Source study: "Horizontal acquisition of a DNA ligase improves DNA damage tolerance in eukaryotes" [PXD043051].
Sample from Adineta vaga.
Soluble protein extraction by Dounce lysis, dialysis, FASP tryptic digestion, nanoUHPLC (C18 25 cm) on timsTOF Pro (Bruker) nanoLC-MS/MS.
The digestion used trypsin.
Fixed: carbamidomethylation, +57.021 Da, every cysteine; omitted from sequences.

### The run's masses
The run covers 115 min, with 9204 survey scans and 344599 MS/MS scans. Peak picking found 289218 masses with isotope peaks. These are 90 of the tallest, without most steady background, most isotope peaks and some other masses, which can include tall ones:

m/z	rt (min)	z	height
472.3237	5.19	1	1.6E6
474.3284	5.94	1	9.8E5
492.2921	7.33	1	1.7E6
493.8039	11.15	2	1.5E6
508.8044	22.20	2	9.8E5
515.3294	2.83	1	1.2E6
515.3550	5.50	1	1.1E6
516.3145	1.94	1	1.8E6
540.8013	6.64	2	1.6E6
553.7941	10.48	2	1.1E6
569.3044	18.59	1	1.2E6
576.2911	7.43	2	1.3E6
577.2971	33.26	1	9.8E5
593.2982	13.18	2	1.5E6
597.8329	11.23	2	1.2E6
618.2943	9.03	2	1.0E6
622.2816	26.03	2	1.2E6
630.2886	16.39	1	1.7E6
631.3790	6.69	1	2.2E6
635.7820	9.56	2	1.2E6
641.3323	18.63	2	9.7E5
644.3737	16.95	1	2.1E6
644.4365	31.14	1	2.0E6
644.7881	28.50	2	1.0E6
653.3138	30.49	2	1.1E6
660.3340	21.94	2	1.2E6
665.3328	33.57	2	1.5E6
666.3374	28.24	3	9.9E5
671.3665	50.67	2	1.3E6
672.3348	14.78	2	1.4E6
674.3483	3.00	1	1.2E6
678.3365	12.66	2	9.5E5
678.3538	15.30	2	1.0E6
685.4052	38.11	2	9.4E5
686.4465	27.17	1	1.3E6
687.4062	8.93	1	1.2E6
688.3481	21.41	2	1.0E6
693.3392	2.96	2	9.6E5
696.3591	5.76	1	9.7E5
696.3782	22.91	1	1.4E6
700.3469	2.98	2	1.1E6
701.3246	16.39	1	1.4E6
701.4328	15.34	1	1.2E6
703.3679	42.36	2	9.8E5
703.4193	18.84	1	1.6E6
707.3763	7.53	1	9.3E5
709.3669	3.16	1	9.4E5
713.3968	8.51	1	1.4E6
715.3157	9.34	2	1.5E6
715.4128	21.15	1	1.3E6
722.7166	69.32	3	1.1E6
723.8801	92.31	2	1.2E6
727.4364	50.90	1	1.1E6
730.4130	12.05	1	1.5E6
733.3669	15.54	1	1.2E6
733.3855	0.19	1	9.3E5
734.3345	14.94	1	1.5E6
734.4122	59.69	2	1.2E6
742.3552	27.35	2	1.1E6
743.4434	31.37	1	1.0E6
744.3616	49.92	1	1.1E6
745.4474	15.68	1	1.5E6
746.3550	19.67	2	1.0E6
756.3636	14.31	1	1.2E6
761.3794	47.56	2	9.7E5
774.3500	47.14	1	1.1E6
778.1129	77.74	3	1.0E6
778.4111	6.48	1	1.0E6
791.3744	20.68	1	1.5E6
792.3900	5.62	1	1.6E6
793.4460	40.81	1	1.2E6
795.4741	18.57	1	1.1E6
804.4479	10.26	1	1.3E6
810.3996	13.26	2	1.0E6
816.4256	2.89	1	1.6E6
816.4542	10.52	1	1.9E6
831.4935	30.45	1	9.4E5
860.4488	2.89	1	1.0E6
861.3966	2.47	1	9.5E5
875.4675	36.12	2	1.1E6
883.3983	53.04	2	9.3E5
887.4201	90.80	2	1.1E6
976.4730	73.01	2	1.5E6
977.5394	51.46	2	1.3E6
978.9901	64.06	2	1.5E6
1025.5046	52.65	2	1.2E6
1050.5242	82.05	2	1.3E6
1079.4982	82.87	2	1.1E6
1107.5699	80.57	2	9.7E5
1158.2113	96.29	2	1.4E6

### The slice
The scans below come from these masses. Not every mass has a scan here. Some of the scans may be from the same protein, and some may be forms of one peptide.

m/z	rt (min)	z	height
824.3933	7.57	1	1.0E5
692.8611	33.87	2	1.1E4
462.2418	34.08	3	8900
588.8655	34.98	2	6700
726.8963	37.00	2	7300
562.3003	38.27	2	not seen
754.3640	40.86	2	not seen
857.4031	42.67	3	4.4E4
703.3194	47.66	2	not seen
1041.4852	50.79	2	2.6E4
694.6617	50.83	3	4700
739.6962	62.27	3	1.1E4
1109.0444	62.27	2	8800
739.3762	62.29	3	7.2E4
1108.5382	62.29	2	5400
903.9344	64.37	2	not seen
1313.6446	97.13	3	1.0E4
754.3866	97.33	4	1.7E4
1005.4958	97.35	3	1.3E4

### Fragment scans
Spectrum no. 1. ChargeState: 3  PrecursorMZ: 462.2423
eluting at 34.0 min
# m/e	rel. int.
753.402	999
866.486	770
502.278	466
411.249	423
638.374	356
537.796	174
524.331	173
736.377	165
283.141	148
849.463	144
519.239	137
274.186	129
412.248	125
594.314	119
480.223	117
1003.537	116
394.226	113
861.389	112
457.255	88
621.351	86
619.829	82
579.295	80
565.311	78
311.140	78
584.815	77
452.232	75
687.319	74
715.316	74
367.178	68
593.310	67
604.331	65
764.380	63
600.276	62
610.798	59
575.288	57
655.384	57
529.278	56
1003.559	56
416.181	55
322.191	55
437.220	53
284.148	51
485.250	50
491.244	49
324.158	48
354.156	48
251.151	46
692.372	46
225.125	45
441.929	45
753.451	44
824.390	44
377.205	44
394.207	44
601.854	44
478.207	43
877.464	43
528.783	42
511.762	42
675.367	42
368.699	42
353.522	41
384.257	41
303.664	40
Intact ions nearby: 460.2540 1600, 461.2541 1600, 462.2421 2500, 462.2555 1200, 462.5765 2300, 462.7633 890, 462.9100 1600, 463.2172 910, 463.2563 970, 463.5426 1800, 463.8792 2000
Top hit: FYAHIDNLHVR
Est. probability: 0.99
Source protein: Pan3 C-terminal knob domain-containing protein (BJG266_LOCUS25003, A0A815KDP6, Adineta steineri)
Peak assignments:
- y2+, 274.186
- y3+, 411.249
- y4+, 524.331
- y5+, 638.374
- y6+, 753.402
- y6++, 377.205
- y7+, 866.486
- y8+, 1003.537
- y8++, 502.278
- y9++, 537.796
- b2+, 311.140
- b4+, 519.239
- b7+, 861.389
- y3-NH3+, 394.226
- y5-NH3+, 621.351
- y6-NH3+, 736.377
- y7-NH3+, 849.463
- y9-H2O++, 528.783
- y9-NH3++, 529.278
- a2+, 283.141
- a4+, 491.244
- internal HI, 251.151
- internal AHI, 322.191
- internal HIDN, 480.223
- internal YAHI, 485.250

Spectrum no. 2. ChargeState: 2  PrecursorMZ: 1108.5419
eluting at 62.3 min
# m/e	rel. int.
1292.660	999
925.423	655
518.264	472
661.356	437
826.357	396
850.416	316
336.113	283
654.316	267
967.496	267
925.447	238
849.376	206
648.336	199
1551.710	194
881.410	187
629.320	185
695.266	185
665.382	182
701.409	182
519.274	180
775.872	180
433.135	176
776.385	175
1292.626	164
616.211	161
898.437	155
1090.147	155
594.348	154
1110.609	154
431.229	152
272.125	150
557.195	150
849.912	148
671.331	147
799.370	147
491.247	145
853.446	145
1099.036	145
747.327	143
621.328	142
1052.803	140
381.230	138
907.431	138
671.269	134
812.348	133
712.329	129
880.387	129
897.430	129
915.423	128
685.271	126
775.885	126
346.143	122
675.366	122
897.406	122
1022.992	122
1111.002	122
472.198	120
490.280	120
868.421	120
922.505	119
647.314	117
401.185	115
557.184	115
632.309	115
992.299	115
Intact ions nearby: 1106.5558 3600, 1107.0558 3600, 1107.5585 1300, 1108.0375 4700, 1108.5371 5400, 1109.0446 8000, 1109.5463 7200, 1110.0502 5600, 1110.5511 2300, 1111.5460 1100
Top hit: VGDYYNLVPLDSSQANVPHK
Est. probability: 0.90
Source protein: a variant or close relative of Pan3 C-terminal knob domain-containing protein (BJG266_LOCUS25003, A0A815KDP6, Adineta steineri)
Peak assignments:
- y3+, 381.230
- y6+, 665.382
- y9+, 967.496
- y12+, 1292.660
- b3+, 272.125
- b14+, 1551.710
- y6-NH3+, 648.336
- b6-NH3+, 695.266
- b8-NH3+, 907.431

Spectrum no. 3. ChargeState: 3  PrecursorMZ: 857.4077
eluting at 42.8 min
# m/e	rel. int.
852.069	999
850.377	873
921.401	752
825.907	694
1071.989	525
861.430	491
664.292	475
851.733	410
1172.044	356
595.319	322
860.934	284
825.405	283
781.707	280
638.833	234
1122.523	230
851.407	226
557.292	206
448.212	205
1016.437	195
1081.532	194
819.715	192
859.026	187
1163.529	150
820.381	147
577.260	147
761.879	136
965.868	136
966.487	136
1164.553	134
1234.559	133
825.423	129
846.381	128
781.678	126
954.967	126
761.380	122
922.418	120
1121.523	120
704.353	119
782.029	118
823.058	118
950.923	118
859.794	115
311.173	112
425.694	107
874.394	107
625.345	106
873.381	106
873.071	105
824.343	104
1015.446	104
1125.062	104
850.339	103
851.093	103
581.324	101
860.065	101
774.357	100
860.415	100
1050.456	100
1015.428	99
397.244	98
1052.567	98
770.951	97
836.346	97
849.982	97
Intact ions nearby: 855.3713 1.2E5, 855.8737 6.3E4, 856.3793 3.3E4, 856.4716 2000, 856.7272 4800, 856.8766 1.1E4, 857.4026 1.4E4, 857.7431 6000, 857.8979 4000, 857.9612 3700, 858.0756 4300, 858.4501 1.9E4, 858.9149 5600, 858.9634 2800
Top hit: LNTVLERPEHSMNQAWSETGDR
Est. probability: 0.99
Source protein: Pan3 C-terminal knob domain-containing protein (BJG266_LOCUS25003, A0A815KDP6, Adineta steineri)
Peak assignments:
- y4+, 448.212
- y5+, 577.260
- y6+, 664.292
- y7+, 850.377
- y7++, 425.694
- y8+, 921.401
- y10+, 1163.529
- y14++, 824.343
- y16++, 950.923
- y17++, 1015.446
- y18++, 1071.989
- y19++, 1121.523
- y20++, 1172.044
- y21+++, 819.715
- b9+, 1052.567
- b10++, 595.319
- b11++, 638.833
- b12++, 704.353
- b13++, 761.380
- b14++, 825.405
- b15++, 860.934
- b3-H2O+, 311.173
- precursor-H2O+++, 851.407
- precursor-NH3+++, 851.733
- b13++ isotope, 761.879
- precursor-NH3+++ isotope, 852.069
- b15++ isotope, 861.430

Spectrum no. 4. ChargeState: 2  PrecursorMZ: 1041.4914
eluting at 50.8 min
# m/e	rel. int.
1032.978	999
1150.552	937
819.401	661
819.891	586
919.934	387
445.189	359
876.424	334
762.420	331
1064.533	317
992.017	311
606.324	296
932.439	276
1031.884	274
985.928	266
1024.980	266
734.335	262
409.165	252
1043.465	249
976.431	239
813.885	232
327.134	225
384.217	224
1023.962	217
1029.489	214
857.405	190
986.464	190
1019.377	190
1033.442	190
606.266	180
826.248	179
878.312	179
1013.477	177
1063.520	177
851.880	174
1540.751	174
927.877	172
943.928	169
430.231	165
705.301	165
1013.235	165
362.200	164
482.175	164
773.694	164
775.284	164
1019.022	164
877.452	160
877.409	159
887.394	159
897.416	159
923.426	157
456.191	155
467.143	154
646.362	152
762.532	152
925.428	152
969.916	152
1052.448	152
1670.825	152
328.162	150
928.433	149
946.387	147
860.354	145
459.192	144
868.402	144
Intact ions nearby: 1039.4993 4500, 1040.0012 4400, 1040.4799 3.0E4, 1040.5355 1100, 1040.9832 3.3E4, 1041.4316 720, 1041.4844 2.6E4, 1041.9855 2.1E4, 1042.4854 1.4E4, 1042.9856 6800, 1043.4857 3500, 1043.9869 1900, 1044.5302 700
Top hit: GWSNPYNISGEDRPFSAGK
Est. probability: 0.99
Source protein: Pan3 C-terminal knob domain-containing protein (BJG266_LOCUS25003, A0A815KDP6, Adineta steineri)
Peak assignments:
- y4+, 362.200
- y6+, 606.324
- y7+, 762.420
- y8+, 877.452
- y10+, 1063.520
- y11+, 1150.552
- y14+, 1540.751
- y15++, 819.401
- y16++, 876.424
- y17++, 919.934
- b4+, 445.189
- b6+, 705.301
- b8+, 932.439
- b15-H2O++, 851.880
- precursor-NH3++, 1032.978

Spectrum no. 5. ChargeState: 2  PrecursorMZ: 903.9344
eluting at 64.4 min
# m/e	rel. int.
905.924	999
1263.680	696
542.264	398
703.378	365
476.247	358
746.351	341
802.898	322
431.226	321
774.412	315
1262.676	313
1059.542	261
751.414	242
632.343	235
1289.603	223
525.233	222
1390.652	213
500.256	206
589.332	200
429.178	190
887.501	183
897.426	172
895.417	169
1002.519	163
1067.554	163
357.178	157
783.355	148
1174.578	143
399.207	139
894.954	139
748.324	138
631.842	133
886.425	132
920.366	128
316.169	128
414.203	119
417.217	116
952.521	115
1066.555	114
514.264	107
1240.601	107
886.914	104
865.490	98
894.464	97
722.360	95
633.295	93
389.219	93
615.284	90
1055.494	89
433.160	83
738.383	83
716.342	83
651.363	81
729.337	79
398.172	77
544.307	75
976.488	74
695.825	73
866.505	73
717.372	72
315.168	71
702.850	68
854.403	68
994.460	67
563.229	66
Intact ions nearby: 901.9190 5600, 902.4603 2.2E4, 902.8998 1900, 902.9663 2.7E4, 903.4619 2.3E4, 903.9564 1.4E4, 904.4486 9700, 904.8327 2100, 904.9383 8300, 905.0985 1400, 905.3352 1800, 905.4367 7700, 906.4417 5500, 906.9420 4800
Top hit: unidentified
A peptide near this m/z would explain some peaks: LNEGQPVDSITFNITR (2+, m/z 902.47): b3+ 357.178, b7+ 738.383, y6+ 751.414, y9+ 1066.555, y11+ 1262.676

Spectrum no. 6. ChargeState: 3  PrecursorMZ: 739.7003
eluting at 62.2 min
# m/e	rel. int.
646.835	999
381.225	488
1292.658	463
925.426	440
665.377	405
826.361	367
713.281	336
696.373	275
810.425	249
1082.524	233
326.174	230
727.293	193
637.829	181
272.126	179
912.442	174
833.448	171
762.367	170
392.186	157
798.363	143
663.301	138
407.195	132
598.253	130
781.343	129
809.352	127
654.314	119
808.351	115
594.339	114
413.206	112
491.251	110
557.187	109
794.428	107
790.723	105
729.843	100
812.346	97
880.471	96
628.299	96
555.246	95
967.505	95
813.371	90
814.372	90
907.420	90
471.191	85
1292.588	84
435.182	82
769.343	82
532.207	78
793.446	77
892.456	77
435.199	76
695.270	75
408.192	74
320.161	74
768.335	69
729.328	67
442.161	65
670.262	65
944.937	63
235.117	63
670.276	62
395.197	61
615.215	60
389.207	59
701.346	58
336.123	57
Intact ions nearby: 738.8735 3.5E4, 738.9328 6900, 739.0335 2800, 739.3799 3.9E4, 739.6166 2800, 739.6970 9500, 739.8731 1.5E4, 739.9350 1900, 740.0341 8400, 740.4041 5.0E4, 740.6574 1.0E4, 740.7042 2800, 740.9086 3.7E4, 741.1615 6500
Top hit: VGDYYDLVPLDSSQANVPHK
Est. probability: 0.99
Source protein: a variant or close relative of Pan3 C-terminal knob domain-containing protein (BJG266_LOCUS25003, A0A815KDP6, Adineta steineri)
Peak assignments:
- y3+, 381.225
- y5+, 594.339
- y6+, 665.377
- y7+, 793.446
- y8+, 880.471
- y9+, 967.505
- y10+, 1082.524
- y12+, 1292.658
- y12++, 646.835
- y13++, 696.373
- y15++, 810.425
- b3+, 272.126
- b4+, 435.182
- b5+, 598.253
- b6+, 713.281
- b7+, 826.361
- b8+, 925.426
- y12-H2O++, 637.829
- b6-H2O+, 695.270
- b7-H2O+, 808.351
- b8-H2O+, 907.420
- a4+, 407.195
- internal PLD, 326.174
- internal GDY, 336.123
- internal YDL, 392.186
- internal PLDS, 413.206
- internal DYY, 442.161
- internal YDLV, 491.251
- internal YYDL, 555.246
- internal DYYD, 557.187
- internal PLDSSQ, 628.299

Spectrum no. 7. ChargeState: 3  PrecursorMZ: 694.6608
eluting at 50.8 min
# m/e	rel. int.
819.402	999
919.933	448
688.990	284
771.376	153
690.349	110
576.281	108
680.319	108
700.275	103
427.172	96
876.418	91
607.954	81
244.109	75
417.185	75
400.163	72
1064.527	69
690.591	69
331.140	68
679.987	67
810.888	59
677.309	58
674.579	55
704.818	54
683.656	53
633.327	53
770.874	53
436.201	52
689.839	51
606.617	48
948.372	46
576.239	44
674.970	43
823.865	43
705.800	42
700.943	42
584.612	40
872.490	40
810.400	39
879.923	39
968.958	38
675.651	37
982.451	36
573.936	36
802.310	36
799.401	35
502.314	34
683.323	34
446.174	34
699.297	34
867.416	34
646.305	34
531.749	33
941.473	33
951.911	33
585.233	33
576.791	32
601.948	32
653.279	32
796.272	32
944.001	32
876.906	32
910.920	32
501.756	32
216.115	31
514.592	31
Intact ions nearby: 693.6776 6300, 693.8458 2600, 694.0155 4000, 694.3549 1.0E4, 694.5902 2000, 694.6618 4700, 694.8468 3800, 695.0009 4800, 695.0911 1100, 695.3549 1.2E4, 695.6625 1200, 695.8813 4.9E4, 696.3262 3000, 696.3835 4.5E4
The same neutral mass as scan 4, in a different charge state and at about the same time. Recurring here: that scan's y15++, y16++ and y17++.
Top hit: GWSNPYNISGEDRPFSAGK
Est. probability: 0.60
Source protein: Pan3 C-terminal knob domain-containing protein (BJG266_LOCUS25003, A0A815KDP6, Adineta steineri), if the peptide is right
Peak assignments:
- y14++, 770.874
- y15++, 819.402
- y16++, 876.418
- y17++, 919.933
- y18+++, 675.651
- b2+, 244.109
- b3+, 331.140
- y15-H2O++, 810.400
- y15-NH3++, 810.888
- y16-H2O++, 867.416
- y17-H2O++, 910.920
- b4-H2O+, 427.172
- b7-NH3+, 802.310
- a2+, 216.115
- precursor-NH3+++, 688.990

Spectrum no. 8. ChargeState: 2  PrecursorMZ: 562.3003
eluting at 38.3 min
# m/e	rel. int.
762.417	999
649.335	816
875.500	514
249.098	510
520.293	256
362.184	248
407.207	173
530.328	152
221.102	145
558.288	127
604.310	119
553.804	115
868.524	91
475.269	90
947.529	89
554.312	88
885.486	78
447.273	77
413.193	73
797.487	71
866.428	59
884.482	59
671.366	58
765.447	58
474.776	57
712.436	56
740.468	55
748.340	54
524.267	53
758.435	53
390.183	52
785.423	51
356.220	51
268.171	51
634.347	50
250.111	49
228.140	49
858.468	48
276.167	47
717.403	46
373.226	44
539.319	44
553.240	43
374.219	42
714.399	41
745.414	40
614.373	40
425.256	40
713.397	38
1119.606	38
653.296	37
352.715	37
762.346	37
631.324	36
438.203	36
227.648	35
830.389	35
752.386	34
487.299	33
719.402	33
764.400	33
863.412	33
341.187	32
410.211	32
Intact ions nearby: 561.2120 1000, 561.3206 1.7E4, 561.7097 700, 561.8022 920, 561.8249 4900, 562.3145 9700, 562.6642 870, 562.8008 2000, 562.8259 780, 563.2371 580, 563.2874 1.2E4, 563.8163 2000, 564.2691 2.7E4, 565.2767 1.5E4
Top hit: (pyro)-EHIIELMTR
Est. probability: 0.75
Source protein: Exportin-2 (XAT740_LOCUS30081, A0A815FEX5, Adineta ricciae), if the peptide is right
Peak assignments:
- y2+, 276.167
- y3+, 407.207
- y4+, 520.293
- y5+, 649.335
- y6+, 762.417
- y7+, 875.500
- b2+, 249.098
- b3+, 362.184
- b4+, 475.269
- b5+, 604.310
- b6+, 717.403
- y3-NH3+, 390.183
- y5-H2O+, 631.324
- y7-NH3+, 858.468
- a2+, 221.102
- a4+, 447.273
- internal IIE, 356.220

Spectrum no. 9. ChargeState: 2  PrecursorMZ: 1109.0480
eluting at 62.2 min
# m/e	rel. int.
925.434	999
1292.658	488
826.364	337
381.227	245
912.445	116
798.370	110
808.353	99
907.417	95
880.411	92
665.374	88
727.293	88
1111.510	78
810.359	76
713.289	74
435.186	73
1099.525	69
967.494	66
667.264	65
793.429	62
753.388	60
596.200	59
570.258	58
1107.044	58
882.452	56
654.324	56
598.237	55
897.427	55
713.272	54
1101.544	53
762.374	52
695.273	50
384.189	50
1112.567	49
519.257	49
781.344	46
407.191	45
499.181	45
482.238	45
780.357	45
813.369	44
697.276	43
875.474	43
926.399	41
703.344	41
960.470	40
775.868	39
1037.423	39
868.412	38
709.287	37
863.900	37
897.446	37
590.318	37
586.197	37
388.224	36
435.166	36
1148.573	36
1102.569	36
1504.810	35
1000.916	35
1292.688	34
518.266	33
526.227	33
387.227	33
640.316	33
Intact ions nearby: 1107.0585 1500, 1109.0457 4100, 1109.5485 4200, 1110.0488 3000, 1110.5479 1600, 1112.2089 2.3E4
The same neutral mass as scan 6, at another charge and at about the same time. Recurring here: that scan's b6+, b7+, b8+, y3+, y6+, y7+, y9+ and y12+.
Top hit: VGDYYDLVPLDSSQANVPHK
Est. probability: 0.90
Source protein: a variant or close relative of Pan3 C-terminal knob domain-containing protein (BJG266_LOCUS25003, A0A815KDP6, Adineta steineri)
Peak assignments:
- y3+, 381.227
- y6+, 665.374
- y7+, 793.429
- y9+, 967.494
- y12+, 1292.658
- y14+, 1504.810
- b4+, 435.186
- b6+, 713.272
- b7+, 826.364
- b8+, 925.434
- b6-H2O+, 695.273
- b7-H2O+, 808.353
- b8-H2O+, 907.417
- a4+, 407.191
- a7+, 798.370
- internal GDYY, 499.181

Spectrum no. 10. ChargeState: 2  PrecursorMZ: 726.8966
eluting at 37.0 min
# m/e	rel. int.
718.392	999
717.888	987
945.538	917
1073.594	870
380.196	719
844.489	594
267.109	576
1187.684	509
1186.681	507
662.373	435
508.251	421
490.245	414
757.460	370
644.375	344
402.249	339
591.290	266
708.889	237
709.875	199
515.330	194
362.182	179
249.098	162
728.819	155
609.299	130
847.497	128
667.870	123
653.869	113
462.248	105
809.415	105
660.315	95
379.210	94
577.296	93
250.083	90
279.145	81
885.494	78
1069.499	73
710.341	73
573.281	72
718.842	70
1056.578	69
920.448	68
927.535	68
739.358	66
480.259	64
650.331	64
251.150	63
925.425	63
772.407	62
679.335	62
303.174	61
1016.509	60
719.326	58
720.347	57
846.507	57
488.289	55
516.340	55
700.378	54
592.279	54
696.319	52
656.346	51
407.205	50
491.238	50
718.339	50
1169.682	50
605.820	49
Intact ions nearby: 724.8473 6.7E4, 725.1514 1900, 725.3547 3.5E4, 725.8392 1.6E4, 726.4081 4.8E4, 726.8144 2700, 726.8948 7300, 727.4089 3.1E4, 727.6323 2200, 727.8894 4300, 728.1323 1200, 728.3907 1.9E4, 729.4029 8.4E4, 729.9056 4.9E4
Top hit: EHLQTSLEIVQR
Est. probability: 0.99
Source protein: Pan3 C-terminal knob domain-containing protein (BJG266_LOCUS25003, A0A815KDP6, Adineta steineri)
Peak assignments:
- y2+, 303.174
- y3+, 402.249
- y4+, 515.330
- y5+, 644.375
- y6+, 757.460
- y7+, 844.489
- y8+, 945.538
- y9+, 1073.594
- y10+, 1186.681
- y11++, 662.373
- b2+, 267.109
- b3+, 380.196
- b4+, 508.251
- b5+, 609.299
- b7+, 809.415
- y8-H2O+, 927.535
- y9-NH3+, 1056.578
- b2-H2O+, 249.098
- b3-H2O+, 362.182
- b4-H2O+, 490.245
- b5-H2O+, 591.290
- b5-NH3+, 592.279
- b8-H2O+, 920.448
- a4+, 480.259
- precursor-H2O++, 717.888
- internal HL, 251.150
- internal HLQ, 379.210
- precursor-H2O++ isotope, 718.392
- y10+ isotope, 1187.684

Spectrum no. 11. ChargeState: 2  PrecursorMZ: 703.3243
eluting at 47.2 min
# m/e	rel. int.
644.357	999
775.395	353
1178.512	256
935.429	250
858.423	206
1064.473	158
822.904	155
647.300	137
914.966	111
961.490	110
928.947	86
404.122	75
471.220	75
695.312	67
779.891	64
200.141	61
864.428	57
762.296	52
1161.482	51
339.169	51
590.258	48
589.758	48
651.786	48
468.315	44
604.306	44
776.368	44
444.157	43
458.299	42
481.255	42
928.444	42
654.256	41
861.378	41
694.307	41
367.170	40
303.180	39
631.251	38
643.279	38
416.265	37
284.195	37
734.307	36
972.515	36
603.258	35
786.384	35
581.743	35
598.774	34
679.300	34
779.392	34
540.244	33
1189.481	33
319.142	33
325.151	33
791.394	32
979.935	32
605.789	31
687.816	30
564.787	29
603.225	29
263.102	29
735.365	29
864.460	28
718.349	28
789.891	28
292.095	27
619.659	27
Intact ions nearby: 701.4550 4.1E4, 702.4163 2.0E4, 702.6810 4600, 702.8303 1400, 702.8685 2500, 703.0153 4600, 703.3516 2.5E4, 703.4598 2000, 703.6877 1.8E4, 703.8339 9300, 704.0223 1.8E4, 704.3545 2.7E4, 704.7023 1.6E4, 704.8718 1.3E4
Top hit: NINECMPMIGAR
Est. probability: 0.99
Source protein: a variant or close relative of Pan3 C-terminal knob domain-containing protein (BJG266_LOCUS25003, A0A815KDP6, Adineta steineri)
Peak assignments:
- y3+, 303.180
- y4+, 416.265
- y6+, 644.357
- y7+, 775.395
- y8+, 935.429
- y9+, 1064.473
- y10+, 1178.512
- y10++, 589.758
- b4+, 471.220
- b5+, 631.251
- b6+, 762.296
- y10-NH3+, 1161.482
- b3-NH3+, 325.151
- a2+, 200.141
- a5+, 603.258
- internal NEC, 404.122
- y10++ isotope, 590.258

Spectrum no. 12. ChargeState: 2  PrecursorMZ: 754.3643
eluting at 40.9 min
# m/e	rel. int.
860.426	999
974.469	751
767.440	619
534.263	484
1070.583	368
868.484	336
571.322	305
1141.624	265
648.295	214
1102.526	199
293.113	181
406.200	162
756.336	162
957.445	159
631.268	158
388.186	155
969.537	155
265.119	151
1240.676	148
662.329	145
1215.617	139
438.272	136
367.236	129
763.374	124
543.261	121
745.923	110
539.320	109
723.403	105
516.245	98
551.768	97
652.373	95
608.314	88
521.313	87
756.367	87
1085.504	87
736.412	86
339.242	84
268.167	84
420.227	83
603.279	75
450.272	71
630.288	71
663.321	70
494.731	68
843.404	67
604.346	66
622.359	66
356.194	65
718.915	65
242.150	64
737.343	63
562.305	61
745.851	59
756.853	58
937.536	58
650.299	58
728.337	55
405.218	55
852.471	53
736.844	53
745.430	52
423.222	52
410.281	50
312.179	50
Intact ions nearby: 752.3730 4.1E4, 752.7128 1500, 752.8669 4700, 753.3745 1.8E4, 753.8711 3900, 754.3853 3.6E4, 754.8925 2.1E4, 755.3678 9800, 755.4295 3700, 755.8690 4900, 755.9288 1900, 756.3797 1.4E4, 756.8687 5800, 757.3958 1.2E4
Top hit: not identified

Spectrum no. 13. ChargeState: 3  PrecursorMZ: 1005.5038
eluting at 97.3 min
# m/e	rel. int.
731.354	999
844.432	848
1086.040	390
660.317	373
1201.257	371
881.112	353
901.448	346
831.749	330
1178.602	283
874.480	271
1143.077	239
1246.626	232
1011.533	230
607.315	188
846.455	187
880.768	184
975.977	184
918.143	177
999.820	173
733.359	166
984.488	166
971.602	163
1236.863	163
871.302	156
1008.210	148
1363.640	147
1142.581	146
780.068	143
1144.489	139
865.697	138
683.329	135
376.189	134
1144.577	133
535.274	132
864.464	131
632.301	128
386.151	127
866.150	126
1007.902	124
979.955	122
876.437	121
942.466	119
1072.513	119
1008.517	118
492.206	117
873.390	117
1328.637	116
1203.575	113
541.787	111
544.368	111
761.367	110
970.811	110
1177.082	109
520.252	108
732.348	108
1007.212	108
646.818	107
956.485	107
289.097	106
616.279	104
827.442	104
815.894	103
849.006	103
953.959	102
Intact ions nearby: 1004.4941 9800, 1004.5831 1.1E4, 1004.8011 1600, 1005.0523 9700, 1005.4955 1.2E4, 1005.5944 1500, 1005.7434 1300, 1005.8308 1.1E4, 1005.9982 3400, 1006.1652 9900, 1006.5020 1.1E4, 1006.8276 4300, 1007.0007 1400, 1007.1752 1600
Top hit: DFIFHAIGFEGEPILDMAHIVQCLNK
Est. probability: 0.99
Source protein: a variant or close relative of Pan3 C-terminal knob domain-containing protein (BJG266_LOCUS25003, A0A815KDP6, Adineta steineri)
Peak assignments:
- y7+, 874.480
- y8+, 1011.533
- y9++, 541.787
- y10++, 607.315
- y11+, 1328.637
- y19++, 1086.040
- y20++, 1142.581
- y22++, 1246.626
- y24+++, 918.143
- b3+, 376.189
- b5+, 660.317
- b6+, 731.354
- b7+, 844.432
- b8+, 901.448
- b12+, 1363.640
- b21++, 1177.082
- precursor-NH3+++, 999.820
- internal QC, 289.097
- y20++ isotope, 1143.077

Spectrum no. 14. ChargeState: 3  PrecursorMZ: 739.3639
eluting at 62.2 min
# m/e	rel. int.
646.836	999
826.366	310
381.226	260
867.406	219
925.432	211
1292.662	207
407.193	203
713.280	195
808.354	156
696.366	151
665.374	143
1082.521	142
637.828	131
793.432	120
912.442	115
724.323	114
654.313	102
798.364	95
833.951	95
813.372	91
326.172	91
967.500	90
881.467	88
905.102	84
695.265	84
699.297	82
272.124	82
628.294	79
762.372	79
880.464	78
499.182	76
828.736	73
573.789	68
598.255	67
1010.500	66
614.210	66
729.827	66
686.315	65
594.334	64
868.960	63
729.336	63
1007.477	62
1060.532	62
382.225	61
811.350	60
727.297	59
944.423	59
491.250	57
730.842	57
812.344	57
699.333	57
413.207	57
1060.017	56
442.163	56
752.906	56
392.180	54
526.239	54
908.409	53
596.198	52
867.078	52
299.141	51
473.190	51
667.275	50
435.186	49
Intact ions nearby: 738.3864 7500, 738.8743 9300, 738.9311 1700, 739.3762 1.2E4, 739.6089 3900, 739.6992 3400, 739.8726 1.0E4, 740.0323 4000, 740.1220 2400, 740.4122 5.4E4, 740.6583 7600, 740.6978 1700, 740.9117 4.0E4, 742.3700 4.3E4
Same neutral mass as scan 2, in a different charge state and at about the same time. Shared peaks include scan 2's b3+, y3+, y6+, y9+ and y12+.
Top hit: VGDYYNLVPLDSSQANVPHK
Est. probability: 0.90
Source protein: a variant or close relative of Pan3 C-terminal knob domain-containing protein (BJG266_LOCUS25003, A0A815KDP6, Adineta steineri)
Peak assignments:
- y3+, 381.226
- y5+, 594.334
- y6+, 665.374
- y7+, 793.432
- y8+, 880.464
- y9+, 967.500
- y10+, 1082.521
- y12+, 1292.662
- y12++, 646.836
- y13++, 696.366
- y14++, 752.906
- b3+, 272.124
- b4+, 435.186
- b5+, 598.255
- y12-H2O++, 637.828
- b6-NH3+, 695.265
- b7-NH3+, 808.354
- a4+, 407.193
- internal PLD, 326.172
- internal PLDS, 413.207
- internal DYY, 442.163
- internal GDYY, 499.182
- internal PLDSSQ, 628.294
- y8+ isotope, 881.467

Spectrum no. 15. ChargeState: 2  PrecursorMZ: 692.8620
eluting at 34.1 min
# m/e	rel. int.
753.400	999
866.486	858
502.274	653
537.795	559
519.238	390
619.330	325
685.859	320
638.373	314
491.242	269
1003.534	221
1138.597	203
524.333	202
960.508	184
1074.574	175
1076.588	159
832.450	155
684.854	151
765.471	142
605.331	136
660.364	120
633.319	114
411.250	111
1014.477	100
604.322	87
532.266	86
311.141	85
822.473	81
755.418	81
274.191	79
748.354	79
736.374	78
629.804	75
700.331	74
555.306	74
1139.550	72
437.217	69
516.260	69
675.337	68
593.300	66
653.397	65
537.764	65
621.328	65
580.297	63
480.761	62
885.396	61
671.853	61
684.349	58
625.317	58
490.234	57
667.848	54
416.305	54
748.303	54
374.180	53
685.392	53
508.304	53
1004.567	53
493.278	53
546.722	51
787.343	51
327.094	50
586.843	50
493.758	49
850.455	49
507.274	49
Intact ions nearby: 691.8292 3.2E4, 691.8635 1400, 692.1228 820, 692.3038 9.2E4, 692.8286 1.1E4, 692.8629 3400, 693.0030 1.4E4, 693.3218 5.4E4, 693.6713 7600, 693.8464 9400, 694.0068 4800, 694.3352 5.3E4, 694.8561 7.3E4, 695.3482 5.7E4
The same neutral mass as scan 1, in a different charge state and at about the same time. Recurring here: that scan's y3+, y4+, y5+, y6+, y7+, y8+, y8++ and y9++.
Top hit: FYAHIDNLHVR
Est. probability: 0.99
Source protein: Pan3 C-terminal knob domain-containing protein (BJG266_LOCUS25003, A0A815KDP6, Adineta steineri)
Peak assignments:
- y2+, 274.191
- y3+, 411.250
- y4+, 524.333
- y5+, 638.373
- y6+, 753.400
- y7+, 866.486
- y8+, 1003.534
- y8++, 502.274
- y9+, 1074.574
- y9++, 537.795
- y10++, 619.330
- b2+, 311.141
- b4+, 519.238
- b6++, 374.180
- y6-NH3+, 736.374
- y8-H2O++, 493.278
- y8-NH3++, 493.758
- a4+, 491.242
- precursor-NH3++, 684.349
- internal AHID, 437.217

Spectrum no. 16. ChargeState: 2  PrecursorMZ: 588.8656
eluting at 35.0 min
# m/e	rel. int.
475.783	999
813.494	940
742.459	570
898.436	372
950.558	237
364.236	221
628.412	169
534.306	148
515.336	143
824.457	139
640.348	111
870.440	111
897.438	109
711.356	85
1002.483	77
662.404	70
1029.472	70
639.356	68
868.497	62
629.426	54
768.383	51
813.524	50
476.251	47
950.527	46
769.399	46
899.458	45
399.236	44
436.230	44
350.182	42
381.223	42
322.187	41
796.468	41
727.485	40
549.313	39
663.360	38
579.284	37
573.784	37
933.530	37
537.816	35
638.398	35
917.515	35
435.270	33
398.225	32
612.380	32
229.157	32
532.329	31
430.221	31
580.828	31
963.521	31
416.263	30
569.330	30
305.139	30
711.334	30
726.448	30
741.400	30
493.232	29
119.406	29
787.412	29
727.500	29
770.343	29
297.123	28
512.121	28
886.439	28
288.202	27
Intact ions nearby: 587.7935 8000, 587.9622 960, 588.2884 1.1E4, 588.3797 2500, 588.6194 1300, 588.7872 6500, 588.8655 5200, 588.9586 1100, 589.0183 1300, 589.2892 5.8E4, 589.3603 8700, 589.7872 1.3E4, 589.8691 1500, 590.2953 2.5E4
Top hit: LIHANIVQLR
Est. probability: 0.99
Source protein: Pan3 C-terminal knob domain-containing protein (BJG266_LOCUS25003, A0A815KDP6, Adineta steineri)
Peak assignments:
- y2+, 288.202
- y3+, 416.263
- y4+, 515.336
- y5+, 628.412
- y6+, 742.459
- y7+, 813.494
- y8+, 950.558
- y8++, 475.783
- y9++, 532.329
- b3+, 364.236
- b4+, 435.270
- b5+, 549.313
- b6+, 662.404
- y3-NH3+, 399.236
- y7-NH3+, 796.468
- y8-NH3+, 933.530
- internal IHA, 322.187
- internal IHAN, 436.230

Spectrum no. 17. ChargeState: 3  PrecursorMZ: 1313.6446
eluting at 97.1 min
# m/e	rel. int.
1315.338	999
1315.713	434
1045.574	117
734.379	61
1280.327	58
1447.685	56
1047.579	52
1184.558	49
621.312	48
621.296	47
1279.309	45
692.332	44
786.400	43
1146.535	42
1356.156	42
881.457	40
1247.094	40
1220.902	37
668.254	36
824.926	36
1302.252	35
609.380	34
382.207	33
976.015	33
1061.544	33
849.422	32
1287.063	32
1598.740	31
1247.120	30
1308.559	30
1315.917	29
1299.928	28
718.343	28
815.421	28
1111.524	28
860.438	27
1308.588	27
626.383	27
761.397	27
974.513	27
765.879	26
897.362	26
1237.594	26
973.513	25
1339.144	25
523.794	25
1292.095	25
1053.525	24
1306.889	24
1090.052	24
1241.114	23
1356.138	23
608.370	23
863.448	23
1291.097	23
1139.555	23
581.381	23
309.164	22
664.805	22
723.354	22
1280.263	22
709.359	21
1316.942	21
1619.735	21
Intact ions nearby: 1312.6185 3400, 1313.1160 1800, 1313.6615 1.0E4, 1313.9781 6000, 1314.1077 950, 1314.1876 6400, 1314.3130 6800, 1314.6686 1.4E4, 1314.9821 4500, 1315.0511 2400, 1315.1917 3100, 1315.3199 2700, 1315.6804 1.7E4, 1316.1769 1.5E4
Top hit: SPEHIQQQLSDAITVIGKCDFPDQWPTLLDTMVR
Est. probability: 0.60
Source protein: Exportin-2 (XAT740_LOCUS30081, A0A815FEX5, Adineta ricciae), if the peptide is right
Peak assignments:
- y5+, 621.296
- y6+, 734.379
- y9+, 1045.574
- y13++, 786.400
- y19++, 1146.535
- b6+, 692.332
- b9+, 1061.544
- b18++, 973.513
- b19++, 1053.525
- b21++, 1184.558
- b25++, 1447.685
- y21-H2O++, 1237.594
- b14-H2O++, 765.879
- b15-H2O++, 815.421

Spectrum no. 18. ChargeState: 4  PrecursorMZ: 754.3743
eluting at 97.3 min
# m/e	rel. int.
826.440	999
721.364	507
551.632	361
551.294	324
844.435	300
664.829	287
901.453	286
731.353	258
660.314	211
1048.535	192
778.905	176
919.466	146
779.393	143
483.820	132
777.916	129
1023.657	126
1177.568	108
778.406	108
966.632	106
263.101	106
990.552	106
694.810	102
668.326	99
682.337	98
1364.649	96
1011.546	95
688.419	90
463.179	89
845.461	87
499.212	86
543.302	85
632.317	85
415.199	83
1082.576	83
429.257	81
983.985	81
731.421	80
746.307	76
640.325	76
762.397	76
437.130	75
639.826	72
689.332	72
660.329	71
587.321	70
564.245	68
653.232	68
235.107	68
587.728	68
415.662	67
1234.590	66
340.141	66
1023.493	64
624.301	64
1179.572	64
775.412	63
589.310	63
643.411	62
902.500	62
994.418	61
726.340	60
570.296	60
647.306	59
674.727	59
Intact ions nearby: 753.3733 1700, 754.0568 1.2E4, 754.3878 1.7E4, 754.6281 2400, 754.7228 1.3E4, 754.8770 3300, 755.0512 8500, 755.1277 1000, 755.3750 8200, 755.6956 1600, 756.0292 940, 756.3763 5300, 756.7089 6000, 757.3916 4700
Same neutral mass as scan 13, in a different charge state and at about the same time. Shared peaks include that scan's b5+, b6+, b7+, b8+ and y8+.
Top hit: DFIFHAIGFEGEPILDMAHIVQCLNK
Est. probability: 0.98
Source protein: a variant or close relative of Pan3 C-terminal knob domain-containing protein (BJG266_LOCUS25003, A0A815KDP6, Adineta steineri)
Peak assignments:
- y8+, 1011.546
- y9+, 1082.576
- y11++, 664.829
- y12++, 721.364
- y13++, 777.916
- y14++, 826.440
- y14+++, 551.294
- y16++, 919.466
- y17++, 983.985
- b2+, 263.101
- b5+, 660.314
- b6+, 731.353
- b7+, 844.435
- b8+, 901.453
- b9+, 1048.535
- b10+, 1177.568
- b11+, 1234.590
- a2+, 235.107
- a5+, 632.317
- internal MAH, 340.141
- internal FEGE, 463.179
- internal PILDM, 570.296
- y14+++ isotope, 551.632

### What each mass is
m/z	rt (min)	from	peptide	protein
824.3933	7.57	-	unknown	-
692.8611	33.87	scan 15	FYAHIDNLHVR	Pan3 C-terminal knob domain-containing protein (A0A815KDP6)
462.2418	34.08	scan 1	FYAHIDNLHVR	Pan3 C-terminal knob domain-containing protein (A0A815KDP6)
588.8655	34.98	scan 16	LIHANIVQLR	Pan3 C-terminal knob domain-containing protein (A0A815KDP6)
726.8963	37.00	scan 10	EHLQTSLEIVQR	Pan3 C-terminal knob domain-containing protein (A0A815KDP6)
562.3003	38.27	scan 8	(pyro)-EHIIELMTR (uncertain)	Exportin-2 (A0A815FEX5), if the peptide is right
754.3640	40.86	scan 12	unknown	-
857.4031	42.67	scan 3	LNTVLERPEHSMNQAWSETGDR	Pan3 C-terminal knob domain-containing protein (A0A815KDP6)
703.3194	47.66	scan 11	NINECMPMIGAR	a variant or close relative of Pan3 C-terminal knob domain-containing protein (A0A815KDP6)
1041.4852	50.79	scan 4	GWSNPYNISGEDRPFSAGK	Pan3 C-terminal knob domain-containing protein (A0A815KDP6)
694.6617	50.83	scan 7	GWSNPYNISGEDRPFSAGK (uncertain)	Pan3 C-terminal knob domain-containing protein (A0A815KDP6), if the peptide is right
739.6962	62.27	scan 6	VGDYYDLVPLDSSQANVPHK	a variant or close relative of Pan3 C-terminal knob domain-containing protein (A0A815KDP6)
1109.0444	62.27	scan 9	VGDYYDLVPLDSSQANVPHK	a variant or close relative of Pan3 C-terminal knob domain-containing protein (A0A815KDP6)
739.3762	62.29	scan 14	VGDYYNLVPLDSSQANVPHK	a variant or close relative of Pan3 C-terminal knob domain-containing protein (A0A815KDP6)
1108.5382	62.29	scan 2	VGDYYNLVPLDSSQANVPHK	a variant or close relative of Pan3 C-terminal knob domain-containing protein (A0A815KDP6)
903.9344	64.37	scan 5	unknown	-
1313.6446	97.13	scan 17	SPEHIQQQLSDAITVIGKCDFPDQWPTLLDTMVR (uncertain)	Exportin-2 (A0A815FEX5), if the peptide is right
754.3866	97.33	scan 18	DFIFHAIGFEGEPILDMAHIVQCLNK	a variant or close relative of Pan3 C-terminal knob domain-containing protein (A0A815KDP6)
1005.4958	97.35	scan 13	DFIFHAIGFEGEPILDMAHIVQCLNK	a variant or close relative of Pan3 C-terminal knob domain-containing protein (A0A815KDP6)

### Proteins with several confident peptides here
- Scans 1, 2, 3, 4, 6, 9, 10, 11, 13, 14, 15, 16 and 18: 9 peptides of Pan3 C-terminal knob domain-containing protein (BJG266_LOCUS25003, A0A815KDP6, Adineta steineri) or of its close relatives. Scan 7 may belong here too.